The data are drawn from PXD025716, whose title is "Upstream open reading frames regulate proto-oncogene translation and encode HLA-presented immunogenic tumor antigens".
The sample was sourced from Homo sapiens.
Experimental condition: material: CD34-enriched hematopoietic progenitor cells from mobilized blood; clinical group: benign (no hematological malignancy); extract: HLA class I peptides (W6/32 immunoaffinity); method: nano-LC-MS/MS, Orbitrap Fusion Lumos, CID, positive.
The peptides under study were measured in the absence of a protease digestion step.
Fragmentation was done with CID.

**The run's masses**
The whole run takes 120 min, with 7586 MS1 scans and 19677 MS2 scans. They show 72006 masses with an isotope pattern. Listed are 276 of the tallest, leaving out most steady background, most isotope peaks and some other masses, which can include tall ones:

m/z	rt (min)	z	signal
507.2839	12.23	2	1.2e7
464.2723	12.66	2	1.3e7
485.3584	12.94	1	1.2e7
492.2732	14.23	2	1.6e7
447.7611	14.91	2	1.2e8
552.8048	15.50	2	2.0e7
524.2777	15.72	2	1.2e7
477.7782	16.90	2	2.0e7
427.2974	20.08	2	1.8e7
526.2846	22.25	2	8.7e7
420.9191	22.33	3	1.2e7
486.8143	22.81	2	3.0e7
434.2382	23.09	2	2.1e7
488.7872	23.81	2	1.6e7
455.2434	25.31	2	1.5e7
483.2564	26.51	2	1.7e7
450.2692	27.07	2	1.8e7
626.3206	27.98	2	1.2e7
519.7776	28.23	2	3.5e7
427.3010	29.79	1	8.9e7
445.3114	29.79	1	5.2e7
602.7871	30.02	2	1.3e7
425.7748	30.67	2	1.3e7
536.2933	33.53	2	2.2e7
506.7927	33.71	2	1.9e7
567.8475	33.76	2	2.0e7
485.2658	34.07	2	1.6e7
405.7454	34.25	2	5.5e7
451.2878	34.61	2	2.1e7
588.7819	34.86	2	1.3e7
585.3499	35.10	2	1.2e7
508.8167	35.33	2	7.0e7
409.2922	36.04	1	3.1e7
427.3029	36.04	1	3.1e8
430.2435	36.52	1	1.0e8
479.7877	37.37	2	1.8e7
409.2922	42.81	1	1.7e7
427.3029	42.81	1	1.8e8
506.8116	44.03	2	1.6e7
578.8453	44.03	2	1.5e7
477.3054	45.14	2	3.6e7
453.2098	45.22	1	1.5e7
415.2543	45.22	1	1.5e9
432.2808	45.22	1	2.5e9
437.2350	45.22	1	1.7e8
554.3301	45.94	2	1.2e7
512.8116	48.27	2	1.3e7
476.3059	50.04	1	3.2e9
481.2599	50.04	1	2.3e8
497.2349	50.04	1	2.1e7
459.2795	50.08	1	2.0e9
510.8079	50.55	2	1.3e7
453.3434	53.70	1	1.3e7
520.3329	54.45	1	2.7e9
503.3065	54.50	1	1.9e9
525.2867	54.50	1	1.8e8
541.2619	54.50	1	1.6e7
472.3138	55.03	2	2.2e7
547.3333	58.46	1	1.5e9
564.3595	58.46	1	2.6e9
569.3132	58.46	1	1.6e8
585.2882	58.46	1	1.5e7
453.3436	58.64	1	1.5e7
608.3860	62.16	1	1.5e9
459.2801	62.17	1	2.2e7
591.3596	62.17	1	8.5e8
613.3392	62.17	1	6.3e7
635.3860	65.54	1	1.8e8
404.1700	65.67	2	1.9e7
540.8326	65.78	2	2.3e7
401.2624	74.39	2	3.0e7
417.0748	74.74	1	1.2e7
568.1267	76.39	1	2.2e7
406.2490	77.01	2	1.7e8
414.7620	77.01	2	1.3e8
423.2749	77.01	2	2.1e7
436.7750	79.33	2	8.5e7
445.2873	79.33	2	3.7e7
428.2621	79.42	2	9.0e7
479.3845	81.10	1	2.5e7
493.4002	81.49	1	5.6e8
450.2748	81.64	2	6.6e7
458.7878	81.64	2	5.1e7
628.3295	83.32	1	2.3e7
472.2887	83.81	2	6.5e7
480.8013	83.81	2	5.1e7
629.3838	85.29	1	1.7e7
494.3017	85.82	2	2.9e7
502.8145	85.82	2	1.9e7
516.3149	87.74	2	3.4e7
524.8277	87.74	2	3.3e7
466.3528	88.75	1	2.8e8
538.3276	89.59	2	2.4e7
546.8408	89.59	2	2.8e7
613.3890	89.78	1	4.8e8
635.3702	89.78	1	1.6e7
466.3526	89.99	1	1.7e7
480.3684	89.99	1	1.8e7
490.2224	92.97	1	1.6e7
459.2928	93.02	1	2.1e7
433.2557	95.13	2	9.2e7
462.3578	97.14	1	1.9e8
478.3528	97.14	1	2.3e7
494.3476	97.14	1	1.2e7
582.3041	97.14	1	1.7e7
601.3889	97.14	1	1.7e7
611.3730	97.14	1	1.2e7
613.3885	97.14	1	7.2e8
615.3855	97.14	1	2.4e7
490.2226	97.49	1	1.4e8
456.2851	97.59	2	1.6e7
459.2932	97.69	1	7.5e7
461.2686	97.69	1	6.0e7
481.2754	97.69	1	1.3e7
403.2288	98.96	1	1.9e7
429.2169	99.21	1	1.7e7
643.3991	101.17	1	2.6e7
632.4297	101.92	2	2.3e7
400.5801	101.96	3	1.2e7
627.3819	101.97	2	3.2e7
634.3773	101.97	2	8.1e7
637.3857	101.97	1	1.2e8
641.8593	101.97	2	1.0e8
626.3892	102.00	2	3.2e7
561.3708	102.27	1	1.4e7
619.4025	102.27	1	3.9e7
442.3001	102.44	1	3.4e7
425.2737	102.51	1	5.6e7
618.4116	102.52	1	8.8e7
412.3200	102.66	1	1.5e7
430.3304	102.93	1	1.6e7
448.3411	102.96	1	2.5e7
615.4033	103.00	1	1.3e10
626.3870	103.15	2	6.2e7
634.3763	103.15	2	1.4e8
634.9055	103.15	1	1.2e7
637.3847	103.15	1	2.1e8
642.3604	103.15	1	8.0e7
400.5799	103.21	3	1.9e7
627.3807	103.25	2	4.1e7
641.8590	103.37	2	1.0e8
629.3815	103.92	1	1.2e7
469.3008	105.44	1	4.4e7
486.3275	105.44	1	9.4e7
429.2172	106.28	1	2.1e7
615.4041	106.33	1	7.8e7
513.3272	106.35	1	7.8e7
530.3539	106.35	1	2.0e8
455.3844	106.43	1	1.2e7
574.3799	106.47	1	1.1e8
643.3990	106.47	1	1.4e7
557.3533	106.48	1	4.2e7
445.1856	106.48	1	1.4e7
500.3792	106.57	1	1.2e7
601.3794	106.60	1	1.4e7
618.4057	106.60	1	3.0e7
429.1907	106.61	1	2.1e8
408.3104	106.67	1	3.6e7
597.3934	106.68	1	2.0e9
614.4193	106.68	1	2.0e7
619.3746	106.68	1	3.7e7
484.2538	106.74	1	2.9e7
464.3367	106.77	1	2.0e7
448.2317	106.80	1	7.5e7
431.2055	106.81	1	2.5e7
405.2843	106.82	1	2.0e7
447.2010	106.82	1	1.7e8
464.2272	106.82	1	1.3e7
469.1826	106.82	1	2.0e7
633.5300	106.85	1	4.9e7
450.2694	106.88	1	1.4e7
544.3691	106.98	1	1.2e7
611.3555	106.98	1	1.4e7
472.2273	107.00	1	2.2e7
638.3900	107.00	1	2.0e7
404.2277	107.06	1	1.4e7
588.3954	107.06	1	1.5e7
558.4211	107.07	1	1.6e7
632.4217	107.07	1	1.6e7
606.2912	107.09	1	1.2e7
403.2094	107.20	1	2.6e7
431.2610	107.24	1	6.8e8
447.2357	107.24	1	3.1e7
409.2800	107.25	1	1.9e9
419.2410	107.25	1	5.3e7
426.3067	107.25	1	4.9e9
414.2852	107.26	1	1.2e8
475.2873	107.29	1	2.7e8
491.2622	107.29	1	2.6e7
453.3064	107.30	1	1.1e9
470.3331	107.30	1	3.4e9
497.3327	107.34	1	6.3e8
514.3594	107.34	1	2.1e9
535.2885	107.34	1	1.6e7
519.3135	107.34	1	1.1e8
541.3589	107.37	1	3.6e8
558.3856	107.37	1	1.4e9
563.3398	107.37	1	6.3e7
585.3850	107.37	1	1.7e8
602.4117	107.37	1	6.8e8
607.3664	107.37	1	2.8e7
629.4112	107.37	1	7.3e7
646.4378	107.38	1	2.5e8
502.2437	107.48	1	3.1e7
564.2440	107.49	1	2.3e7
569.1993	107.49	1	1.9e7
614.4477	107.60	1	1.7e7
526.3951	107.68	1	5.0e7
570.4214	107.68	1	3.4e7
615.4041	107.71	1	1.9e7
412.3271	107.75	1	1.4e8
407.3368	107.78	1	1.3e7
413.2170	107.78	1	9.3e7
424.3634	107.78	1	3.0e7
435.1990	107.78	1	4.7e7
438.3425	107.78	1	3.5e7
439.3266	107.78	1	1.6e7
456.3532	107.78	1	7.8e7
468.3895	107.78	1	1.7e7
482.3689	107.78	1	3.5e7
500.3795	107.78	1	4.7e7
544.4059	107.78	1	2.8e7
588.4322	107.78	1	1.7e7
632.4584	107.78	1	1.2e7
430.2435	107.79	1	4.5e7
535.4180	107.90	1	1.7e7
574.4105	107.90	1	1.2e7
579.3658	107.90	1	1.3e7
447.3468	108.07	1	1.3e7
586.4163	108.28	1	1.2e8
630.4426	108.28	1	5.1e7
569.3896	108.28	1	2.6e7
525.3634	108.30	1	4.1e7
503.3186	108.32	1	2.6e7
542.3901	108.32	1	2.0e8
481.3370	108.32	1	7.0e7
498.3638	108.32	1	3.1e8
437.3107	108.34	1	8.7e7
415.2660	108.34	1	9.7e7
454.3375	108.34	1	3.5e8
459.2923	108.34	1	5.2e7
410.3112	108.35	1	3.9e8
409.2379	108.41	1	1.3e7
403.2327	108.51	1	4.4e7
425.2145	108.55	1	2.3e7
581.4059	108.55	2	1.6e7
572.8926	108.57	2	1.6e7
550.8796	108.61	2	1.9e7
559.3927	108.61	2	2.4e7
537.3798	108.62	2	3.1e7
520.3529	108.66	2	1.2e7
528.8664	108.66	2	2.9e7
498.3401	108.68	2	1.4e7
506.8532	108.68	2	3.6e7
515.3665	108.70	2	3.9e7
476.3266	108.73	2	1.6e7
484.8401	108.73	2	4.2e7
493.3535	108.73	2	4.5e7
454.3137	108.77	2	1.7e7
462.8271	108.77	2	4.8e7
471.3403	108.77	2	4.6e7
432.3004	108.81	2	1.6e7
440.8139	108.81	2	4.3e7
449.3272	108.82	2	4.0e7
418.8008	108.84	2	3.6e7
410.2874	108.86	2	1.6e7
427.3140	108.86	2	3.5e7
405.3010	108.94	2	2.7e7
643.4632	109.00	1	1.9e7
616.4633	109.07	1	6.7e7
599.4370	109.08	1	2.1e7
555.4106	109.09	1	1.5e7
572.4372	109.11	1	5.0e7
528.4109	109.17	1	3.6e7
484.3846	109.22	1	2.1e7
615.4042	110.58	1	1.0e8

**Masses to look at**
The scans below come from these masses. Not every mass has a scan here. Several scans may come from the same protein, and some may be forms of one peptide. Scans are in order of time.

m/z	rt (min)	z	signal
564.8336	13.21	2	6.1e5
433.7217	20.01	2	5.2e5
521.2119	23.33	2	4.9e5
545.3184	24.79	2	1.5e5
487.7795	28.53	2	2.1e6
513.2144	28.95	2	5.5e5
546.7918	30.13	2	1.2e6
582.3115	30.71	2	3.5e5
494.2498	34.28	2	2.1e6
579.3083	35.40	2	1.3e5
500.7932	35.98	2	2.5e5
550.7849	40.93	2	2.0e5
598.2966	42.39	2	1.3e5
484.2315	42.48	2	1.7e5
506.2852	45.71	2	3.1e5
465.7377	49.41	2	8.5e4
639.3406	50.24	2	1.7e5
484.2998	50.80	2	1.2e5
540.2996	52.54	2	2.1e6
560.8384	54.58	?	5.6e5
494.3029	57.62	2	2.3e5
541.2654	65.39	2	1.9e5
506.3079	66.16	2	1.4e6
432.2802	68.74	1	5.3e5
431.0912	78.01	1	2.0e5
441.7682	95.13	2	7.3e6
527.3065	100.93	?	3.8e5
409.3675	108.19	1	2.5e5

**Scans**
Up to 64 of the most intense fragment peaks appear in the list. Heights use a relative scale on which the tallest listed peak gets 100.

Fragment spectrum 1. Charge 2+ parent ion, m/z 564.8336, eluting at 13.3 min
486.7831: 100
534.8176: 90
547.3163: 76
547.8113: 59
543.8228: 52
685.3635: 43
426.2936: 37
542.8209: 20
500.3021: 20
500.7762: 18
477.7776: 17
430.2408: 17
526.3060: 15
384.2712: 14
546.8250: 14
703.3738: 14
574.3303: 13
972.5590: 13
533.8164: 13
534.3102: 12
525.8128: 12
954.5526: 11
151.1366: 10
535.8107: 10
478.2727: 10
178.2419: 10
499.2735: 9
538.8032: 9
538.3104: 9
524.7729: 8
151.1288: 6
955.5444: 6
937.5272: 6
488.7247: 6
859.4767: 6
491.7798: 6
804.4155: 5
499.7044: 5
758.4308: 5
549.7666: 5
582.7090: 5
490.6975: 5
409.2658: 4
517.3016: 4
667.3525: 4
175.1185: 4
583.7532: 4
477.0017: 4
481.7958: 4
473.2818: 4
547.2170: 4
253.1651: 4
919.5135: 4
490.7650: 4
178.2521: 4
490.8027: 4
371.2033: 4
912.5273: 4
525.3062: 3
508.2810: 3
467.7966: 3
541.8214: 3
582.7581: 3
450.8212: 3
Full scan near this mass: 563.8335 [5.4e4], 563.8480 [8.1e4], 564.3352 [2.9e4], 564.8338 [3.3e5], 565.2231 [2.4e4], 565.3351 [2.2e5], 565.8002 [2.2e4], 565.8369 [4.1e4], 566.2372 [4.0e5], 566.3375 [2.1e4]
Top candidate: RLREGQTLR [highly likely, 95%]
Assignments: y8^2 486.7831, y6-H2O 685.3635, b3 426.2936, b8^2 477.7776, y7^2 430.2408, y6 703.3738, y5 574.3303, y8 972.5590, b8 954.5526, y8-NH3^2 478.2727, b4-NH3 538.3104, b8-NH3 937.5272, y7 859.4767, b3-NH3 409.2658, y1 175.1185, b2-NH3 253.1651

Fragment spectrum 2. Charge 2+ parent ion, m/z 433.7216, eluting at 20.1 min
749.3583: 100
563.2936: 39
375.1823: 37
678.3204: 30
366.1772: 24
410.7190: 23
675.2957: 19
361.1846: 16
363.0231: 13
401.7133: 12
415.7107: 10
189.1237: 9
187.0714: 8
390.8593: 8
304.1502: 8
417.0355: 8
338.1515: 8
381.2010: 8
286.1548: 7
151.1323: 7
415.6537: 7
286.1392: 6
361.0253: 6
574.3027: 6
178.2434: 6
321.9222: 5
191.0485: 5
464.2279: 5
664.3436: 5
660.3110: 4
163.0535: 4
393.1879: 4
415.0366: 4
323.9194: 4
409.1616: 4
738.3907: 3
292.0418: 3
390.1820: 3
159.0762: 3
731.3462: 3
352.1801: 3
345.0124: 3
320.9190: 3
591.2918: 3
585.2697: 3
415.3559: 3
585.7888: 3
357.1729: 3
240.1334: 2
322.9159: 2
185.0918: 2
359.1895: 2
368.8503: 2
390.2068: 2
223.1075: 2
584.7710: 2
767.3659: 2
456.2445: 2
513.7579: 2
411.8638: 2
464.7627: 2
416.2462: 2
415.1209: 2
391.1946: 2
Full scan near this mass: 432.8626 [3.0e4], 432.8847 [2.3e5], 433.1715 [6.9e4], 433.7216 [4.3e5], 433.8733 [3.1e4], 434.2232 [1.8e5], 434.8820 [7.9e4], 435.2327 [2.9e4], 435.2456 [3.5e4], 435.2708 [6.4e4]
Top candidate: SPAHAVDAV [almost certain, 99%]
Assignments: b8 749.3583, b6 563.2936, b8^2 375.1823, b7 678.3204, b8-H2O^2 366.1772, y2 189.1237, int. DA 187.0714, y3 304.1502, y8-H2O^2 381.2010, y3-H2O 286.1392, b5 464.2279, y7-H2O 664.3436, b7-H2O 660.3110, b4 393.1879, int. DA-CO 159.0762, b8-H2O 731.3462, int. PAHAVD 591.2918, b2 185.0918, y8^2 390.2068, y5-H2O 456.2445

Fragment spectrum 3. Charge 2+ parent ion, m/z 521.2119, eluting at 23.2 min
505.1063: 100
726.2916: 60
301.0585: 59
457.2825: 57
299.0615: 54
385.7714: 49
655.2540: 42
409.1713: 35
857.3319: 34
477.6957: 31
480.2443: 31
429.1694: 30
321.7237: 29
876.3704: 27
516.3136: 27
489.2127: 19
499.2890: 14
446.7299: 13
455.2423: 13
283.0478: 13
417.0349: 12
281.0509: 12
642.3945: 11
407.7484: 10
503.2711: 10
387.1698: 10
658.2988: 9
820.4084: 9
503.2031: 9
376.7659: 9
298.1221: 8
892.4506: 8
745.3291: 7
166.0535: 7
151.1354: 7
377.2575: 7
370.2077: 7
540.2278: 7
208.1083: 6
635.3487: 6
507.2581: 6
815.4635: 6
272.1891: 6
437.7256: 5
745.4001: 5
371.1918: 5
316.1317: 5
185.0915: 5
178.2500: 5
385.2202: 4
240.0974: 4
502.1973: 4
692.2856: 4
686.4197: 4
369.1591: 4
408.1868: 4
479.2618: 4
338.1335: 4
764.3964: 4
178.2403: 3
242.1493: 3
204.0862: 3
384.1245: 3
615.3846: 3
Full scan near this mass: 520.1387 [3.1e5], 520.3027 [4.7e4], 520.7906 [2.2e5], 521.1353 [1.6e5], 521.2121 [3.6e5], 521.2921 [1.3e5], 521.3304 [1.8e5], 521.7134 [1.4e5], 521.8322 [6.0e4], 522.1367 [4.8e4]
Top candidate: SPMADRSMM(ox) [almost certain, 98%]
Assignments: y6 726.2916, y5 655.2540, y7 857.3319, y8^2 477.6957, y7^2 429.1694, b8 876.3704, p-CH4SO^2 489.2127, b4 387.1698, b6 658.2988, b3-H2O 298.1221, b7 745.3291, y1 166.0535, y4 540.2278, b3 316.1317, b2 185.0915, b5 502.1973, b4-H2O 369.1591, y3 384.1245

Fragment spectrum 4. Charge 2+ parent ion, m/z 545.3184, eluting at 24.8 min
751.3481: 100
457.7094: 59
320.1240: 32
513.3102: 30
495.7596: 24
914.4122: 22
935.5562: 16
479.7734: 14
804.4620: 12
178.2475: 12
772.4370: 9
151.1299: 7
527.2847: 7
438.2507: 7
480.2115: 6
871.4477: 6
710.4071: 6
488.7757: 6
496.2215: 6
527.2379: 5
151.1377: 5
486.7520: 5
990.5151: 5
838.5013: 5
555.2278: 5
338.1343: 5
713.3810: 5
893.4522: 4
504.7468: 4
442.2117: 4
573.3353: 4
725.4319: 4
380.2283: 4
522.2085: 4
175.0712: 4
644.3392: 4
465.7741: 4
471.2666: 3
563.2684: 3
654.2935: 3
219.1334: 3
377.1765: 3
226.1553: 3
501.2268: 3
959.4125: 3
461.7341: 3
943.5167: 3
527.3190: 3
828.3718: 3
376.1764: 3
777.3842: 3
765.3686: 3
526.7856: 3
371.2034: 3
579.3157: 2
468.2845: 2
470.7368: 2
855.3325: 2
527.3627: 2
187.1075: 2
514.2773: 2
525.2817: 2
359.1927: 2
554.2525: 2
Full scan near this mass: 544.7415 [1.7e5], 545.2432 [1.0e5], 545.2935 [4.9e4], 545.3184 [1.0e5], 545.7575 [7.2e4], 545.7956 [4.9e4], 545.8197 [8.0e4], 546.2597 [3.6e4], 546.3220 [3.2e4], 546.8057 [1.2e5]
Top candidate: GPPKYTKSVL [highly likely, 90%]
Assignments: y8 935.5562, b9^2 479.7734, b7 772.4370, y6 710.4071, y7 838.5013, b4 380.2283, b6 644.3392, y8^2 468.2845, b5-H2O 525.2817
Further peaks fit a co-eluting peptide: VPKTTGEGTSL, charge 2, m/z 545.29; its peaks: y2 219.1334, b5 527.3190, y6 563.2684, b7 713.3810, b9 871.4477, y9 893.4522, y10 990.5151

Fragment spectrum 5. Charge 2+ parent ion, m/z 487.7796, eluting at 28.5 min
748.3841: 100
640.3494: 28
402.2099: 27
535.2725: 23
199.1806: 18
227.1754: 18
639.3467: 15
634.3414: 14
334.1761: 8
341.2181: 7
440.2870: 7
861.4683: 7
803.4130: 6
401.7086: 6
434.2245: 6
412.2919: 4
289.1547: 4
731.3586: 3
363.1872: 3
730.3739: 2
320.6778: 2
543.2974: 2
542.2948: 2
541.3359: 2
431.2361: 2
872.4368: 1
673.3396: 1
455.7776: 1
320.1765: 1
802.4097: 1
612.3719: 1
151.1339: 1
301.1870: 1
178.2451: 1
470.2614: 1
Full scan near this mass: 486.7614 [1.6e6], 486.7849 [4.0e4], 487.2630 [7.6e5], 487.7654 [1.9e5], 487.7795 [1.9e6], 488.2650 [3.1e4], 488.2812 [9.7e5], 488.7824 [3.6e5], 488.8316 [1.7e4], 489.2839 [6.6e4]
Top candidate: ILNVTATDK [almost certain, 99%]
Assignments: y7 748.3841, y5 535.2725, a2 199.1806, b2 227.1754, y6 634.3414, b3 341.2181, b4 440.2870, y8 861.4683, y4 434.2245, a4 412.2919, y7-NH3 731.3586, y3 363.1872, y7-H2O 730.3739, b5 541.3359, y8^2 431.2361, b6 612.3719
Further peaks fit a co-eluting peptide: GIYPPGSPGK, charge 2, m/z 486.76; its peaks: y3 301.1870, b3 334.1761, y6 542.2948, y7 639.3467, y8 802.4097

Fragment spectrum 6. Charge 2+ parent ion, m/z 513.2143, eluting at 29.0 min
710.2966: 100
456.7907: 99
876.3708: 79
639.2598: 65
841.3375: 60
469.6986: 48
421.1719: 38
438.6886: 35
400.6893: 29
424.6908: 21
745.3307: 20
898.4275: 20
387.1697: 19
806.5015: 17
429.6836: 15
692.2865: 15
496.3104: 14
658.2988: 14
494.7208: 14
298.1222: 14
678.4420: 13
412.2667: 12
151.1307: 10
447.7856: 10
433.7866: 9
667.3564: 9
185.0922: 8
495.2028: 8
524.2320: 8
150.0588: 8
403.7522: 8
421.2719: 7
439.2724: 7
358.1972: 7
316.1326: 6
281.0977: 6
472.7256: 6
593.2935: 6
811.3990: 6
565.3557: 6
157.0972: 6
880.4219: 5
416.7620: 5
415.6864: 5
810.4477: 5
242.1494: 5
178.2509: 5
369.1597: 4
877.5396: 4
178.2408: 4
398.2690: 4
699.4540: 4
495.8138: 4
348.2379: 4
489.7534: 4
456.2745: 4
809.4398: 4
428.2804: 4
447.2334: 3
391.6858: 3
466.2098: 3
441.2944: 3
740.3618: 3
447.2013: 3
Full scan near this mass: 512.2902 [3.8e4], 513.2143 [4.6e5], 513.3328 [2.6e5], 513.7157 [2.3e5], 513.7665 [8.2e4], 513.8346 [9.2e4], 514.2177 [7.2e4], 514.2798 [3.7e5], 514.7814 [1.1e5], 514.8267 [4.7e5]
Relative to scan 3, the neutral mass is about 16.00 Da lighter. The peaks in common include scan 3's b2, b3, b4, b6, b7 and b8. Shifted by that mass: that scan's y1 to 150.0588, y4 to 524.2320, y5 to 639.2598, y6 to 710.2966, y7 to 841.3375.
Top candidate: SPMADRSMM [almost certain, 99%]
Assignments: y6 710.2966, b8 876.3708, y5 639.2598, y7 841.3375, y8^2 469.6986, y7^2 421.1719, b8^2 438.6886, b7 745.3307, b4 387.1697, b8-H2O^2 429.6836, y6-H2O 692.2865, b6 658.2988, b3-H2O 298.1222, b2 185.0922, y4 524.2320, y1 150.0588, b3 316.1326, y2 281.0977, a2 157.0972, b4-H2O 369.1597

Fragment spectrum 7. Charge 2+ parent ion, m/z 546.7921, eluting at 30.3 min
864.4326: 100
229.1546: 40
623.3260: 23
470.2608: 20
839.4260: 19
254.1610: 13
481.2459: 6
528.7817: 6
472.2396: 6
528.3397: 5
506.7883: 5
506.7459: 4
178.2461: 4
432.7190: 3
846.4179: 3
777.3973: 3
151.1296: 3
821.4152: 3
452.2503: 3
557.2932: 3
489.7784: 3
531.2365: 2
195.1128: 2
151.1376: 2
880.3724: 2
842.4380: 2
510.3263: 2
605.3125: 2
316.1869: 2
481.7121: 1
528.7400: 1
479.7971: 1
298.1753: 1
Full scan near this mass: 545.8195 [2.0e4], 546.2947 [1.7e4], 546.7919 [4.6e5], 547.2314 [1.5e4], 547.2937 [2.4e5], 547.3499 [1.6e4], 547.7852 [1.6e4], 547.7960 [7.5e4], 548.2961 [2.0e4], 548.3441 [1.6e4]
Top candidate: RPGPQSPGSPL [almost certain, 99%]
Assignments: b9 864.4326, y2 229.1546, b6 623.3260, y5 470.2608, y9 839.4260, b2 254.1610, b10^2 481.2459, b10-H2O^2 472.2396, b9^2 432.7190, b9-H2O 846.4179, b8 777.3973, y9-H2O 821.4152, y5-H2O 452.2503, y6 557.2932, b6-H2O 605.3125, y3 316.1869, y3-H2O 298.1753

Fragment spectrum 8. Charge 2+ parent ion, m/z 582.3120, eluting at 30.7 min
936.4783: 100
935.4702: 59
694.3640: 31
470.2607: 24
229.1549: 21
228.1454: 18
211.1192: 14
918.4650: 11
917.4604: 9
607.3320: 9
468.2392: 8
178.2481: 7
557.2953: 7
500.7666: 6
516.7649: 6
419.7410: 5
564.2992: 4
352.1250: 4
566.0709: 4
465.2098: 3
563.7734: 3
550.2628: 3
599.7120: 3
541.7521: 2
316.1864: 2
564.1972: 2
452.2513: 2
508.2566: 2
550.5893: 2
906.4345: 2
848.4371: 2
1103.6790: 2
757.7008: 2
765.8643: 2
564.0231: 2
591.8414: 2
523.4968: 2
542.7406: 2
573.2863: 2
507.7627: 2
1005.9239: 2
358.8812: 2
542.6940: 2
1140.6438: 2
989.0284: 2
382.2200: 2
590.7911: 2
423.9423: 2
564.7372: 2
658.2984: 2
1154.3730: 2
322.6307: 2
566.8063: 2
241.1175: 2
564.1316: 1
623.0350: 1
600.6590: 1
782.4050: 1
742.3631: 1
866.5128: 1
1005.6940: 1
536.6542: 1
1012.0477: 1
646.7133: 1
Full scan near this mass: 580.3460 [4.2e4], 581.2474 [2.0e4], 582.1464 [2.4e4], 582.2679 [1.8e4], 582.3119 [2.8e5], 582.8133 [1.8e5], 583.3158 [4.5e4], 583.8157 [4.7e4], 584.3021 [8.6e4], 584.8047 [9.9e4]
Relative to scan 7, this peptide measures about 71.04 Da heavier. Shared peaks include scan 7's y2, y3, y5 and y6. Moved by the same mass, divided by the ion's charge: scan 7's b6 to 694.3640 (b7 here), b8 to 848.4371 (b9 here), b9 to 935.4702 (b10 here), b9^2 to 468.2392 (b10^2 here), b10^2 to 516.7649 (b11^2 here).
Top candidate: ARPGPQSPGSPL [almost certain, 99%]
Assignments: y10 936.4783, b10 935.4702, b7 694.3640, y5 470.2607, y2 229.1549, b2 228.1454, b2-NH3 211.1192, y10-H2O 918.4650, b10-H2O 917.4604, b6 607.3320, b10^2 468.2392, y6 557.2953, b11^2 516.7649, y3 316.1864, y5-H2O 452.2513, b11-NH3^2 508.2566, b9 848.4371, b11-H2O^2 507.7627, b4 382.2200, y8 782.4050

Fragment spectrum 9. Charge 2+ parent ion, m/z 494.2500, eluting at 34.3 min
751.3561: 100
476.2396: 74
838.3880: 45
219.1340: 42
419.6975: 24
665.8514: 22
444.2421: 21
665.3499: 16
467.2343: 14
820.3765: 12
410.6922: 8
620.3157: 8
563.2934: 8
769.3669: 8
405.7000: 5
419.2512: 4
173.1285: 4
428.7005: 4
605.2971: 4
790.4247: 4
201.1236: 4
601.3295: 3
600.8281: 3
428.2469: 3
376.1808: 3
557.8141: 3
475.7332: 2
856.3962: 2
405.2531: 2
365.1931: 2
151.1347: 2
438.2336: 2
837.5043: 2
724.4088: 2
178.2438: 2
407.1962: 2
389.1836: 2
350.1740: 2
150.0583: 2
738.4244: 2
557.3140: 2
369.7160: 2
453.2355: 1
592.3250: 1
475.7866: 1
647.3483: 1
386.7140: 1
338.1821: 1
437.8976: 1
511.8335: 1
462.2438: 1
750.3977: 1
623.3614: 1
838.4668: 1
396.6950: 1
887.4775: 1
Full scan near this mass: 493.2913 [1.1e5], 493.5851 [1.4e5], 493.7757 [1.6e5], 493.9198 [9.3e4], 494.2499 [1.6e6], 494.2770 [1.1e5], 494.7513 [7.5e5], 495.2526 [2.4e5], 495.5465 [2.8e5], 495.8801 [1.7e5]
Top candidate: EPRPTGMSL [almost certain, 99%]
Assignments: b7-H2O 751.3561, b8-H2O 838.3880, y2 219.1340, b8-H2O^2 419.6975, b6-H2O 620.3157, b5-H2O 563.2934, b7 769.3669, b8^2 428.7005, y6 605.2971, y2-H2O 201.1236, b7-H2O^2 376.1808, b8 856.3962, b3-H2O 365.1931, y4 407.1962, y4-H2O 389.1836, y3 350.1740, b4-H2O 462.2438
Further peaks fit a co-eluting peptide: VPGNRVTIM, charge 2, m/z 493.77; its peaks: y1 150.0583, b6 623.3614, b7 724.4088, y7 790.4247, y8 887.4775

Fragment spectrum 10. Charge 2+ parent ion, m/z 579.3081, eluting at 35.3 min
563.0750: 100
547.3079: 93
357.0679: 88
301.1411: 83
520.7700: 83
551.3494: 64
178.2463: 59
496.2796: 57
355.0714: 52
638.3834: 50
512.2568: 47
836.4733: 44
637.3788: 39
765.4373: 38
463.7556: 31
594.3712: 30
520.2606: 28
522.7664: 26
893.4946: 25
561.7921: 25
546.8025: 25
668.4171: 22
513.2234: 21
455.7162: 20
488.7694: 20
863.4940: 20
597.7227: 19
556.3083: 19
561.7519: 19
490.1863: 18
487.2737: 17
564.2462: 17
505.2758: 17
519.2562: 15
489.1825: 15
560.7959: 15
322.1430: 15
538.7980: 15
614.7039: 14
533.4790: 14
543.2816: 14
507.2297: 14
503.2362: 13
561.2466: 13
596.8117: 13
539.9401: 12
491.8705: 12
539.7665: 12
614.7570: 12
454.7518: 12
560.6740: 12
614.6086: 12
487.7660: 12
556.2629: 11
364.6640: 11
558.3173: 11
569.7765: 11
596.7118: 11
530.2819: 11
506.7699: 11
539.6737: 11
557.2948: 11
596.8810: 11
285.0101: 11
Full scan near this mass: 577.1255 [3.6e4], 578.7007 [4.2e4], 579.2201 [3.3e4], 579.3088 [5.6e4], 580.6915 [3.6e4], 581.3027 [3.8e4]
Top candidate: LPRNIGNAGM(ox)V [almost certain, 99%]
Assignments: p-CH4SO^2 547.3079, b10^2 520.7700, b10-NH3^2 512.2568, b8 836.4733, b7 765.4373, b5 594.3712, y10^2 522.7664, b9 893.4946, y6 564.2462, y3 322.1430

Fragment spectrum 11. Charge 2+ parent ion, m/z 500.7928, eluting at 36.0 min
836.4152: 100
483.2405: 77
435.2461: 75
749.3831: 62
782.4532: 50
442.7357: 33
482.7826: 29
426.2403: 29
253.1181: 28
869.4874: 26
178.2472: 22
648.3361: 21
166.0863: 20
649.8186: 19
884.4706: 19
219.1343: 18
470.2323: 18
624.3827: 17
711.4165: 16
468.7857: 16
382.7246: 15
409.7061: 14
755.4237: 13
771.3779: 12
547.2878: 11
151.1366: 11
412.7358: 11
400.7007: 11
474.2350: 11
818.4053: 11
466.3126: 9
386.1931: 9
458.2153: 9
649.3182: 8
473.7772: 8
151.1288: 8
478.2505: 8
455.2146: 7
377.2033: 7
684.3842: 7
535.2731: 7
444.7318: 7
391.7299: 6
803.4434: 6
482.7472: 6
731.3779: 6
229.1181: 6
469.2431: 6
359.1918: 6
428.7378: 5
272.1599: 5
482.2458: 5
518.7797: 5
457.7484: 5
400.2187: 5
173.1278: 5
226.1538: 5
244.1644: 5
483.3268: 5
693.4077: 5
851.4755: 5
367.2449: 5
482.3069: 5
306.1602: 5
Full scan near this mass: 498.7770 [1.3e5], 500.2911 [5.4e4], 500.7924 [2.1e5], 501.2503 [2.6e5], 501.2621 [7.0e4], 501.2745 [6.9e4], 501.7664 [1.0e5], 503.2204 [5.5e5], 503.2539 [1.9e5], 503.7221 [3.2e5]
Top candidate: RPIVSASASL [almost certain, 99%]
Assignments: b9^2 435.2461, b8 782.4532, b9-H2O^2 426.2403, b9 869.4874, y2 219.1343, b6 624.3827, b7 711.4165, b8-H2O^2 382.7246, b4 466.3126, y4 377.2033, y6 535.2731, b8^2 391.7299, y4-H2O 359.1918, y3-H2O 272.1599, b7-H2O 693.4077, b9-H2O 851.4755, b3 367.2449

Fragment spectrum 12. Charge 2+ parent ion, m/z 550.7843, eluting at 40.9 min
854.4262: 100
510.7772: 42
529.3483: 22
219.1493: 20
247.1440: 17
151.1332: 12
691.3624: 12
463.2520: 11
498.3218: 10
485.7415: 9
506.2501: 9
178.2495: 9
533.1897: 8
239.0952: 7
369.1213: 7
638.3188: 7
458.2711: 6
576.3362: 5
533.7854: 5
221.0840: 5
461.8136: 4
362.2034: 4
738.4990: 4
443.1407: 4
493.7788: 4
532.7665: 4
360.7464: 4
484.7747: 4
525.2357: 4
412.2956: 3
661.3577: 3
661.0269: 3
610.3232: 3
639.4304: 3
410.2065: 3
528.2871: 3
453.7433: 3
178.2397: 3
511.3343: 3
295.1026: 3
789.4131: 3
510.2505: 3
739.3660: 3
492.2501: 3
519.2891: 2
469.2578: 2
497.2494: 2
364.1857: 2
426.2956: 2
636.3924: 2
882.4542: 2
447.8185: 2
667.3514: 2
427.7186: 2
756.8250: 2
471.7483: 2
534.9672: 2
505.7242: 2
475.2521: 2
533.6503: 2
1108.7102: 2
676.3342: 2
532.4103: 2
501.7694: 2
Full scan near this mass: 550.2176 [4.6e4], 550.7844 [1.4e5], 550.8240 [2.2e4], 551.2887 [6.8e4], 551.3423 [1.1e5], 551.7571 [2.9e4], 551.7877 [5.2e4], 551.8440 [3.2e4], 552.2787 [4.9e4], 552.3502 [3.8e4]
Top candidate: no confident match

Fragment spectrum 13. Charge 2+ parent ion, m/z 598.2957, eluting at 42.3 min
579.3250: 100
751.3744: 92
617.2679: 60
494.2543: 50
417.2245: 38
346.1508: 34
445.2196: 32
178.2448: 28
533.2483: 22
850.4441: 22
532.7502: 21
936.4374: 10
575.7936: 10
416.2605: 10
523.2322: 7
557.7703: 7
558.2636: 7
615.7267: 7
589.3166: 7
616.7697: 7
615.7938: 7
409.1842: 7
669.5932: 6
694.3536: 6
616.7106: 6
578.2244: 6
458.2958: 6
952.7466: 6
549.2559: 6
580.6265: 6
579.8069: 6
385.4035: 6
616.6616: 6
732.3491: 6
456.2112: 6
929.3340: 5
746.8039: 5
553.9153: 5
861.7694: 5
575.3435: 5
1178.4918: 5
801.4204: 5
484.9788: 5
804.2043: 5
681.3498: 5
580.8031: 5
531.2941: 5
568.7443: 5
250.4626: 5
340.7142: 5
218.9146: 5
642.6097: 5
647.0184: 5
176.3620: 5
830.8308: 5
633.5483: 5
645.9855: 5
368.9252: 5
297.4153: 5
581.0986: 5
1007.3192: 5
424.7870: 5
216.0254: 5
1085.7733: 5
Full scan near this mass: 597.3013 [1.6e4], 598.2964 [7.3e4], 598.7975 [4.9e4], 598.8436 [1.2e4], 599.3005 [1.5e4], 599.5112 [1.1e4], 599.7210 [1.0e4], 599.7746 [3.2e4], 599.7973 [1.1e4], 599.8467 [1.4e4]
Top candidate: (pyro)-QPHVGDYRQL [almost certain, 99%]
Assignments: y4 579.3250, y6 751.3744, b6 617.2679, y8^2 494.2543, a4 417.2245, b3 346.1508, b4 445.2196, b9^2 isotope 533.2483, y7 850.4441, b9^2 532.7502, b8 936.4374, y3 416.2605, int. HVGD 409.1842, y5 694.3536

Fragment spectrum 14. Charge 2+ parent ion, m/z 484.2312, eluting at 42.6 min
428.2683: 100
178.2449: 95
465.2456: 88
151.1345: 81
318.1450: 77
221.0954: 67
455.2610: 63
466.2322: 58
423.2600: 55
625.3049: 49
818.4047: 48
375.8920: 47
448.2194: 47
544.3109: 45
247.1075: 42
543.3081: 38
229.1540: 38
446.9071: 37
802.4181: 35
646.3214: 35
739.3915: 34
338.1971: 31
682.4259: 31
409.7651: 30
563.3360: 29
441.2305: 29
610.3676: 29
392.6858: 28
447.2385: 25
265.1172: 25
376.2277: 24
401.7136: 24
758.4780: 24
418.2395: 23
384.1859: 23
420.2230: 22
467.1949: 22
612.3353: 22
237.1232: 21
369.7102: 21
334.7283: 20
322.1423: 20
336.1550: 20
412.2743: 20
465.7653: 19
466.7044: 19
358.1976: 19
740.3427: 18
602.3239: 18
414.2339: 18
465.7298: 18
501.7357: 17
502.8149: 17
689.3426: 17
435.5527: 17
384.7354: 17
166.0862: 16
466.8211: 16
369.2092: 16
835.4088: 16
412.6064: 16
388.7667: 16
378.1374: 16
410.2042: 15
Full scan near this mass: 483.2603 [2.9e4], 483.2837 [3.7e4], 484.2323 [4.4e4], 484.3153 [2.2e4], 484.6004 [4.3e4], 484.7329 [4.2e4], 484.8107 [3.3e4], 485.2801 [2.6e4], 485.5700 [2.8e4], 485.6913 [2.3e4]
Top candidate: SPQAVYTAM [highly likely, 95%]
Assignments: b5-H2O 465.2456, y2 221.0954, b5-NH3 466.2322, b8 818.4047, b6 646.3214, b4 384.1859, y4-H2O 467.1949, y3 322.1423

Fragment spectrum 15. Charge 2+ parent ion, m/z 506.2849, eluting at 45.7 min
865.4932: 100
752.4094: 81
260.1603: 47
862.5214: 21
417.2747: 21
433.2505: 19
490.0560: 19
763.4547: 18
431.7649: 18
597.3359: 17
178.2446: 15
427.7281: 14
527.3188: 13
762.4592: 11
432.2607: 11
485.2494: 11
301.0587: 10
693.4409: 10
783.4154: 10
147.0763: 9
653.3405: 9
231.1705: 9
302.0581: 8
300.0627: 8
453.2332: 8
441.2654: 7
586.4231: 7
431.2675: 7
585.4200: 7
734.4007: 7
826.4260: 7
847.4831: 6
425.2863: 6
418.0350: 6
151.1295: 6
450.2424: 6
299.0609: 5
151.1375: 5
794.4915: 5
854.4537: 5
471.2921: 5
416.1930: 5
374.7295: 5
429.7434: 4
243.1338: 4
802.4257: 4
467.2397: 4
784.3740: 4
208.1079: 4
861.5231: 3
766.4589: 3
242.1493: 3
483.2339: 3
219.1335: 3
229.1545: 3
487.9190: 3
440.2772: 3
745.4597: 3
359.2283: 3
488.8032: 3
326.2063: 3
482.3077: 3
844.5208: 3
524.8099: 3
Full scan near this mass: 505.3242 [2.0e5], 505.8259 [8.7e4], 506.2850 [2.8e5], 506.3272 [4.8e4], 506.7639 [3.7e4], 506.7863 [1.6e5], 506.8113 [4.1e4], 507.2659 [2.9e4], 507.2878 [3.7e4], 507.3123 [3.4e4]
Top candidate: VHTFPAVLQ [almost certain, 98%]
Assignments: b8 865.4932, b7 752.4094, y2 260.1603, b8^2 433.2505, y5 527.3188, b4 485.2494, y1 147.0763, b6 653.3405, b7-H2O 734.4007, b8-H2O 847.4831, b4-H2O 467.2397, y2-H2O 242.1493, int. HTFP 483.2339, y3 359.2283

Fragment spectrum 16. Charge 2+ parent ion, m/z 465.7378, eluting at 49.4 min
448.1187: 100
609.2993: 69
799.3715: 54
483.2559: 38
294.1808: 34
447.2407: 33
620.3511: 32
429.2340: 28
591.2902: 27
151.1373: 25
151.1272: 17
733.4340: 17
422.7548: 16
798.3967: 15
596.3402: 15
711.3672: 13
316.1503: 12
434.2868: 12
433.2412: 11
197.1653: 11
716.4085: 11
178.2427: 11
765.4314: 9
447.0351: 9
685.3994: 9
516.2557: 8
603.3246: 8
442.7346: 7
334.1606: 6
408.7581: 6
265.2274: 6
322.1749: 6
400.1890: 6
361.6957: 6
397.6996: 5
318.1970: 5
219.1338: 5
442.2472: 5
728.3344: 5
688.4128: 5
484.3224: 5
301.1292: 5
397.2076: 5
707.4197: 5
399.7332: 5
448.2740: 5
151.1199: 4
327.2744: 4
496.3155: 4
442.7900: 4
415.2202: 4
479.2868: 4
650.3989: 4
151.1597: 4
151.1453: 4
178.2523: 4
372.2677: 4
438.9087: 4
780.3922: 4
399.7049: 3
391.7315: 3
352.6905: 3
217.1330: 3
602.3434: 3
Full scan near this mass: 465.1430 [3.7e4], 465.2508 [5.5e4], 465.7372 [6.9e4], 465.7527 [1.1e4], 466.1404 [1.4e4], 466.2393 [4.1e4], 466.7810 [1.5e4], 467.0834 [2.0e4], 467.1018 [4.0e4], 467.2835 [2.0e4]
Top candidate: (pyro)-QPIGHPDAL [almost certain, 99%]
Assignments: y6 609.2993, b8 799.3715, a3 294.1808, y6-H2O 591.2902, b5 516.2557, b3 322.1749, b8^2 400.1890, y7^2 361.6957, b7 728.3344, y4-H2O 397.2076, y4 415.2202, y7-H2O^2 352.6905

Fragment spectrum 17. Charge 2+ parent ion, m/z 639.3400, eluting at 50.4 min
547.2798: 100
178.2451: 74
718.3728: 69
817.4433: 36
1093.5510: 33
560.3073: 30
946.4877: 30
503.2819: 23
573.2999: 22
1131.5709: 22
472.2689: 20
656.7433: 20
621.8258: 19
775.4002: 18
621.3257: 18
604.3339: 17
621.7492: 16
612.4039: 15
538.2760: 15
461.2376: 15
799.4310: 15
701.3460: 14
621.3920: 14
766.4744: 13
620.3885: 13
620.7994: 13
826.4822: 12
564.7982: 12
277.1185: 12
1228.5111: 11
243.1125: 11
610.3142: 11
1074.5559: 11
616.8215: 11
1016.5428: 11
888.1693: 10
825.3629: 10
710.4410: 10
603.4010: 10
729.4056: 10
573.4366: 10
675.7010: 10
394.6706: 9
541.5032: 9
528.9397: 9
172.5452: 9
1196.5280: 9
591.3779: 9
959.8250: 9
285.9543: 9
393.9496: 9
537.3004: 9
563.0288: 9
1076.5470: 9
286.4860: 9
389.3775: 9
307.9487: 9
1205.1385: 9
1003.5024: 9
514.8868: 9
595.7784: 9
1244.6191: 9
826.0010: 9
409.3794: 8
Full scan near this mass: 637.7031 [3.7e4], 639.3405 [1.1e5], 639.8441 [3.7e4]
Top candidate: AIFEVNTDLQK [almost certain, 99%]
Assignments: y9^2 547.2798, y6 718.3728, y7 817.4433, y9 1093.5510, b5 560.3073, y8 946.4877, y4 503.2819, b10 1131.5709, b7 775.4002, y5 604.3339, y9-H2O^2 538.2760, b4 461.2376, y7-H2O 799.4310, y6-NH3 701.3460, int. FE 277.1185, b9 1003.5024

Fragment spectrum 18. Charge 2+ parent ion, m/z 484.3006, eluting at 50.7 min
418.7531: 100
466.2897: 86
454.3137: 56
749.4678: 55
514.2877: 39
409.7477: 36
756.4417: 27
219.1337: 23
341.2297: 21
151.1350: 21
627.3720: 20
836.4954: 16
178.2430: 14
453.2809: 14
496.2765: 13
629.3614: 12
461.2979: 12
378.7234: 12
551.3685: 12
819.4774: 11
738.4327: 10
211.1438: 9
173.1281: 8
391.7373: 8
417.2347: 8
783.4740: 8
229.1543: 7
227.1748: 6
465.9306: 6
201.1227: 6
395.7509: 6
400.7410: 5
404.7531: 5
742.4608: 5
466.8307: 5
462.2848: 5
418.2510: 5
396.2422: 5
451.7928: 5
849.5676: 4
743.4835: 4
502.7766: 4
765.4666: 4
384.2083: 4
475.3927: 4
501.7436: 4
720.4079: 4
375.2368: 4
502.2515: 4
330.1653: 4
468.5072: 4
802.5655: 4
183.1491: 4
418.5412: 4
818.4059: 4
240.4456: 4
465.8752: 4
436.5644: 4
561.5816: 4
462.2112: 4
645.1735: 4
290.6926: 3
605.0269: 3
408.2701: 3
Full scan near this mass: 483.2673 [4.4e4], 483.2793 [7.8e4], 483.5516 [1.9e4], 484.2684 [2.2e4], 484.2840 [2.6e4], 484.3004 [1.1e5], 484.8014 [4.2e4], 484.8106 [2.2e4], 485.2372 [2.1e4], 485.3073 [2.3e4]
Top candidate: ALRLPPTSL [almost certain, 99%]
Assignments: b8^2 418.7531, b4 454.3137, b7 749.4678, y5 514.2877, b8-H2O^2 409.7477, y2 219.1337, b3 341.2297, y6 627.3720, b8 836.4954, y5-H2O 496.2765, b5 551.3685, b8-NH3 819.4774, int. LP 211.1438, y4 417.2347, y7 783.4740, y2-H2O 201.1227, y7-H2O 765.4666, b7^2 375.2368, int. LP-CO 183.1491

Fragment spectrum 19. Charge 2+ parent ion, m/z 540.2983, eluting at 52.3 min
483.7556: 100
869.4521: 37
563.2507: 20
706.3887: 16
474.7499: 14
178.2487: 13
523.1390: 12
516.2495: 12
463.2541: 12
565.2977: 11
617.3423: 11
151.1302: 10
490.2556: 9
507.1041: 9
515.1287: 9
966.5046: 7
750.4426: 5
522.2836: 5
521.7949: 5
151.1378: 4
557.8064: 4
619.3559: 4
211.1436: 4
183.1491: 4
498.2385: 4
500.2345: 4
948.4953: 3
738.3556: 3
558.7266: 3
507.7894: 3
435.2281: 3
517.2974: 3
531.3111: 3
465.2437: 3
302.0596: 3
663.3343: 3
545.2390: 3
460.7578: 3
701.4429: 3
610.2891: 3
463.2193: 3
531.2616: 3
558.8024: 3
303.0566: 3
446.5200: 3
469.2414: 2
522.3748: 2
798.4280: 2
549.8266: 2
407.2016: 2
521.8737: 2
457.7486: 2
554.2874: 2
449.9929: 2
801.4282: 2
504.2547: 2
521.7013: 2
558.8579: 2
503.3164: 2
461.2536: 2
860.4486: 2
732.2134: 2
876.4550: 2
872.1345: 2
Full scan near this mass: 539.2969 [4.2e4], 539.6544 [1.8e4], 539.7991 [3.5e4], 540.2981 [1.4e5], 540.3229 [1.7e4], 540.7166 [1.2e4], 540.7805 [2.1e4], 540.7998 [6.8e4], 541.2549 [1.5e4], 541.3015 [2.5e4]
Top candidate: LPYSRPSFL [almost certain, 99%]
Assignments: y8^2 483.7556, y7 869.4521, y6 706.3887, b8^2 474.7499, y4 463.2541, b5 617.3423, y8 966.5046, y5 619.3559, b2 211.1436, a2 183.1491, b8 948.4953, y7^2 435.2281, int. YSR 407.2016, b7 801.4282, int. PYSR 504.2547

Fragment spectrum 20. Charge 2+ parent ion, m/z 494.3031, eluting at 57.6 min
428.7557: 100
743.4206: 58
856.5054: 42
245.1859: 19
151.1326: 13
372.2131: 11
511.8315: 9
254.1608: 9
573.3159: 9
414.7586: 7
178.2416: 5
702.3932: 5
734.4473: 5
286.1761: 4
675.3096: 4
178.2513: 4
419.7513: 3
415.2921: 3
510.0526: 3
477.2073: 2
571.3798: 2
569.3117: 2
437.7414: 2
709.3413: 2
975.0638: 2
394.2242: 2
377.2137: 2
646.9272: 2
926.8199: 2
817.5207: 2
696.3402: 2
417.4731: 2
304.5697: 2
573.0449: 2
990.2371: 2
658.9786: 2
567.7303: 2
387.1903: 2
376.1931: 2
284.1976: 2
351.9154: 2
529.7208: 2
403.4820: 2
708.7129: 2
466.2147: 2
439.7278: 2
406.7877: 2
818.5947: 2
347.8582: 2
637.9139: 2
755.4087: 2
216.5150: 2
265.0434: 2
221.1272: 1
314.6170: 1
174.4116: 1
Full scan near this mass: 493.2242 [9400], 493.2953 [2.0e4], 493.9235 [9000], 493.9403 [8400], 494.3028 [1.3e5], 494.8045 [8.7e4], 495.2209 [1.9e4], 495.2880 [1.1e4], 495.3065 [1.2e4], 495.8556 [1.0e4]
Top candidate: RPYGVGLLI [almost certain, 99%]
Assignments: b8^2 428.7557, b7 743.4206, b8 856.5054, y2 245.1859, b7^2 372.2131, b2 254.1608, b5 573.3159, y7 734.4473, b8-H2O^2 419.7513, y4 415.2921, y6 571.3798, int. GLL 284.1976

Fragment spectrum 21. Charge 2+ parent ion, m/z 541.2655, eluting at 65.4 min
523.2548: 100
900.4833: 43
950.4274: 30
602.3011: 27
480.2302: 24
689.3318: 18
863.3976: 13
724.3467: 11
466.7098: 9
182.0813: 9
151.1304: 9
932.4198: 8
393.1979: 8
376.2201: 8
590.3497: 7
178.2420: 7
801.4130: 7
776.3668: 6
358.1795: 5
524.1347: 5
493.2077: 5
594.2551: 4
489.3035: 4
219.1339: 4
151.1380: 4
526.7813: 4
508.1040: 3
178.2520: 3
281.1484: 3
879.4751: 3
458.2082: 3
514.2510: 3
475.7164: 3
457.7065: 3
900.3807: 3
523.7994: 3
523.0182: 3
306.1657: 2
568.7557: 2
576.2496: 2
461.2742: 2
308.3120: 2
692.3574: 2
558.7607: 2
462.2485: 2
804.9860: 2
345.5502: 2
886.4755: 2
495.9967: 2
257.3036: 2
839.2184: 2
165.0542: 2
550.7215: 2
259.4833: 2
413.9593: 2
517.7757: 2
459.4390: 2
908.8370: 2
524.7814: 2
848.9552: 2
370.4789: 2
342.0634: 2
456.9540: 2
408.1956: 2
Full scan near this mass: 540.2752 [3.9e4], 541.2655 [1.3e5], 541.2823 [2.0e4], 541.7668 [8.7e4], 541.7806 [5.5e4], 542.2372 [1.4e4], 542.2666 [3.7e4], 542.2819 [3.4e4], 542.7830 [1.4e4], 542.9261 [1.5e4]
Top candidate: IPM(ox)PFSSSSL [almost certain, 98%]
Assignments: b9 950.4274, b5 602.3011, y5 480.2302, b6 689.3318, b8 863.3976, y7 724.3467, b9-H2O 932.4198, y4 393.1979, b7 776.3668, b3 358.1795, y2 219.1339, y3 306.1657, int. PM(ox)PFS 576.2496

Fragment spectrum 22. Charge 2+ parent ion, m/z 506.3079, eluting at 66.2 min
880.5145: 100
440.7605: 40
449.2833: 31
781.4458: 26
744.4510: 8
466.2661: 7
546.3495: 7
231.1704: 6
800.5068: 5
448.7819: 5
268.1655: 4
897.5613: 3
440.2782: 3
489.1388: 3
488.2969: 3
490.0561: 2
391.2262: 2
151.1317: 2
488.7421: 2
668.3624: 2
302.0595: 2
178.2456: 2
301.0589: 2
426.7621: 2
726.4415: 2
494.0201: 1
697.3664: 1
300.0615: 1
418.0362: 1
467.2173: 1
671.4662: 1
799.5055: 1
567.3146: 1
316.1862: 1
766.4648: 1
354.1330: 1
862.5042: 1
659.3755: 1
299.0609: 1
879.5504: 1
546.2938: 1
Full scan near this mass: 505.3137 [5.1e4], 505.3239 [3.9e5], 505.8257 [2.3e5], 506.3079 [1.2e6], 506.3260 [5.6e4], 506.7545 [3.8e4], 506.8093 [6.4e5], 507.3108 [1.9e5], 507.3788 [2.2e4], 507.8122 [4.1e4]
Top candidate: APVPTTTLVL [almost certain, 99%]
Assignments: b9 880.5145, b8 781.4458, y7 744.4510, b5 466.2661, y5 546.3495, y2 231.1704, b3 268.1655, b7 668.3624, y7-H2O 726.4415, b6 567.3146, int. TTL 316.1862, b9-H2O 862.5042
Further peaks fit a co-eluting peptide: SPFLTITSM(ox), charge 2, m/z 506.75; its peaks: y3 354.1330, y4 467.2173, b5 546.2938, b6 659.3755

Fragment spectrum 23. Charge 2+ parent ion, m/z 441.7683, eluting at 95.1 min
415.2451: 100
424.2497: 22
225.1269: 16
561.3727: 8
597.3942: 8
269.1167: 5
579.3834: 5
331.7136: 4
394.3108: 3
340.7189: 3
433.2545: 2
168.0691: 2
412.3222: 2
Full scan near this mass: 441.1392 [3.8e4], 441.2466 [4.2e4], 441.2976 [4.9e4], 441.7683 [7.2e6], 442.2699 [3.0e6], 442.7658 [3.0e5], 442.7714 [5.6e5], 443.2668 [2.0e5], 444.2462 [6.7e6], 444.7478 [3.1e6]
Top candidate: no reliable match

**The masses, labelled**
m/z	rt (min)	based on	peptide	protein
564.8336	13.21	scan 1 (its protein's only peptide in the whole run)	RLREGQTLR	HAX1 (rests on one peptide)
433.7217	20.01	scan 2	SPAHAVDAV	EIF3B
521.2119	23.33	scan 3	SPMADRSMM(ox)	SON
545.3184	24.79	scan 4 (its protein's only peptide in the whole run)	GPPKYTKSVL	FKBP3 (rests on one peptide)
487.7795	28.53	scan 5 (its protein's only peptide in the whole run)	ILNVTATDK	HSPA1A (or a close relative) (rests on one peptide)
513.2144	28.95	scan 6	SPMADRSMM	SON
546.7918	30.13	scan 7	RPGPQSPGSPL	NCF1B (or a close relative)
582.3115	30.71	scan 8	ARPGPQSPGSPL	NCF1B (or a close relative)
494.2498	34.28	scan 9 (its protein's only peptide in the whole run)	EPRPTGMSL	CCDC117 (rests on one peptide)
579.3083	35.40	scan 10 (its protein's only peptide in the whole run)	LPRNIGNAGM(ox)V	IRAG2 (rests on one peptide)
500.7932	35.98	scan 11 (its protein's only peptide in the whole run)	RPIVSASASL	ITGA5 (rests on one peptide)
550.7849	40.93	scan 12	unassigned	-
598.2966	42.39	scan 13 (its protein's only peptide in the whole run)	(pyro)-QPHVGDYRQL	PSME1 (rests on one peptide)
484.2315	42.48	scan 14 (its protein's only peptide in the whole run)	SPQAVYTAM	R3HDM4 (rests on one peptide)
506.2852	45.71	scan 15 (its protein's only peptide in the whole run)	VHTFPAVLQ	Immunoglobulin gamma-1 heavy chain (P0DOX5) (or a close relative) (rests on one peptide)
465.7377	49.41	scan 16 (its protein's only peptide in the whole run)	(pyro)-QPIGHPDAL	POLGARF (rests on one peptide)
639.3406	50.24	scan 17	AIFEVNTDLQK	TMEM131
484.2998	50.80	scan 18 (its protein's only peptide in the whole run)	ALRLPPTSL	COMMD5 (rests on one peptide)
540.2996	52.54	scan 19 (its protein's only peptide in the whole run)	LPYSRPSFL	ROBO3 (rests on one peptide)
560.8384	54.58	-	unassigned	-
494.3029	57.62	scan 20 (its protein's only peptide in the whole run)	RPYGVGLLI	PSMA1 (rests on one peptide)
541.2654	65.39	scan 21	IPM(ox)PFSSSSL	CIITA
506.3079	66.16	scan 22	APVPTTTLVL	SON
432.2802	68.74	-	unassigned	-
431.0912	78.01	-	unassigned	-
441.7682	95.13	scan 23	unassigned	-
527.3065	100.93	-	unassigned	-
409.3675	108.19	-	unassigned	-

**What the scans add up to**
- Scans 3, 6 and 22: 2 peptides of Protein SON (SON, P18583). These scans cover residues 248-257 and 1076-1084 of its 2426 residues.
- Scans 7 and 8: 2 peptides of Putative neutrophil cytosol factor 1B (NCF1B, A6NI72). These scans cover residues 340-351 of its 391 residues. Each could also come from a close relative.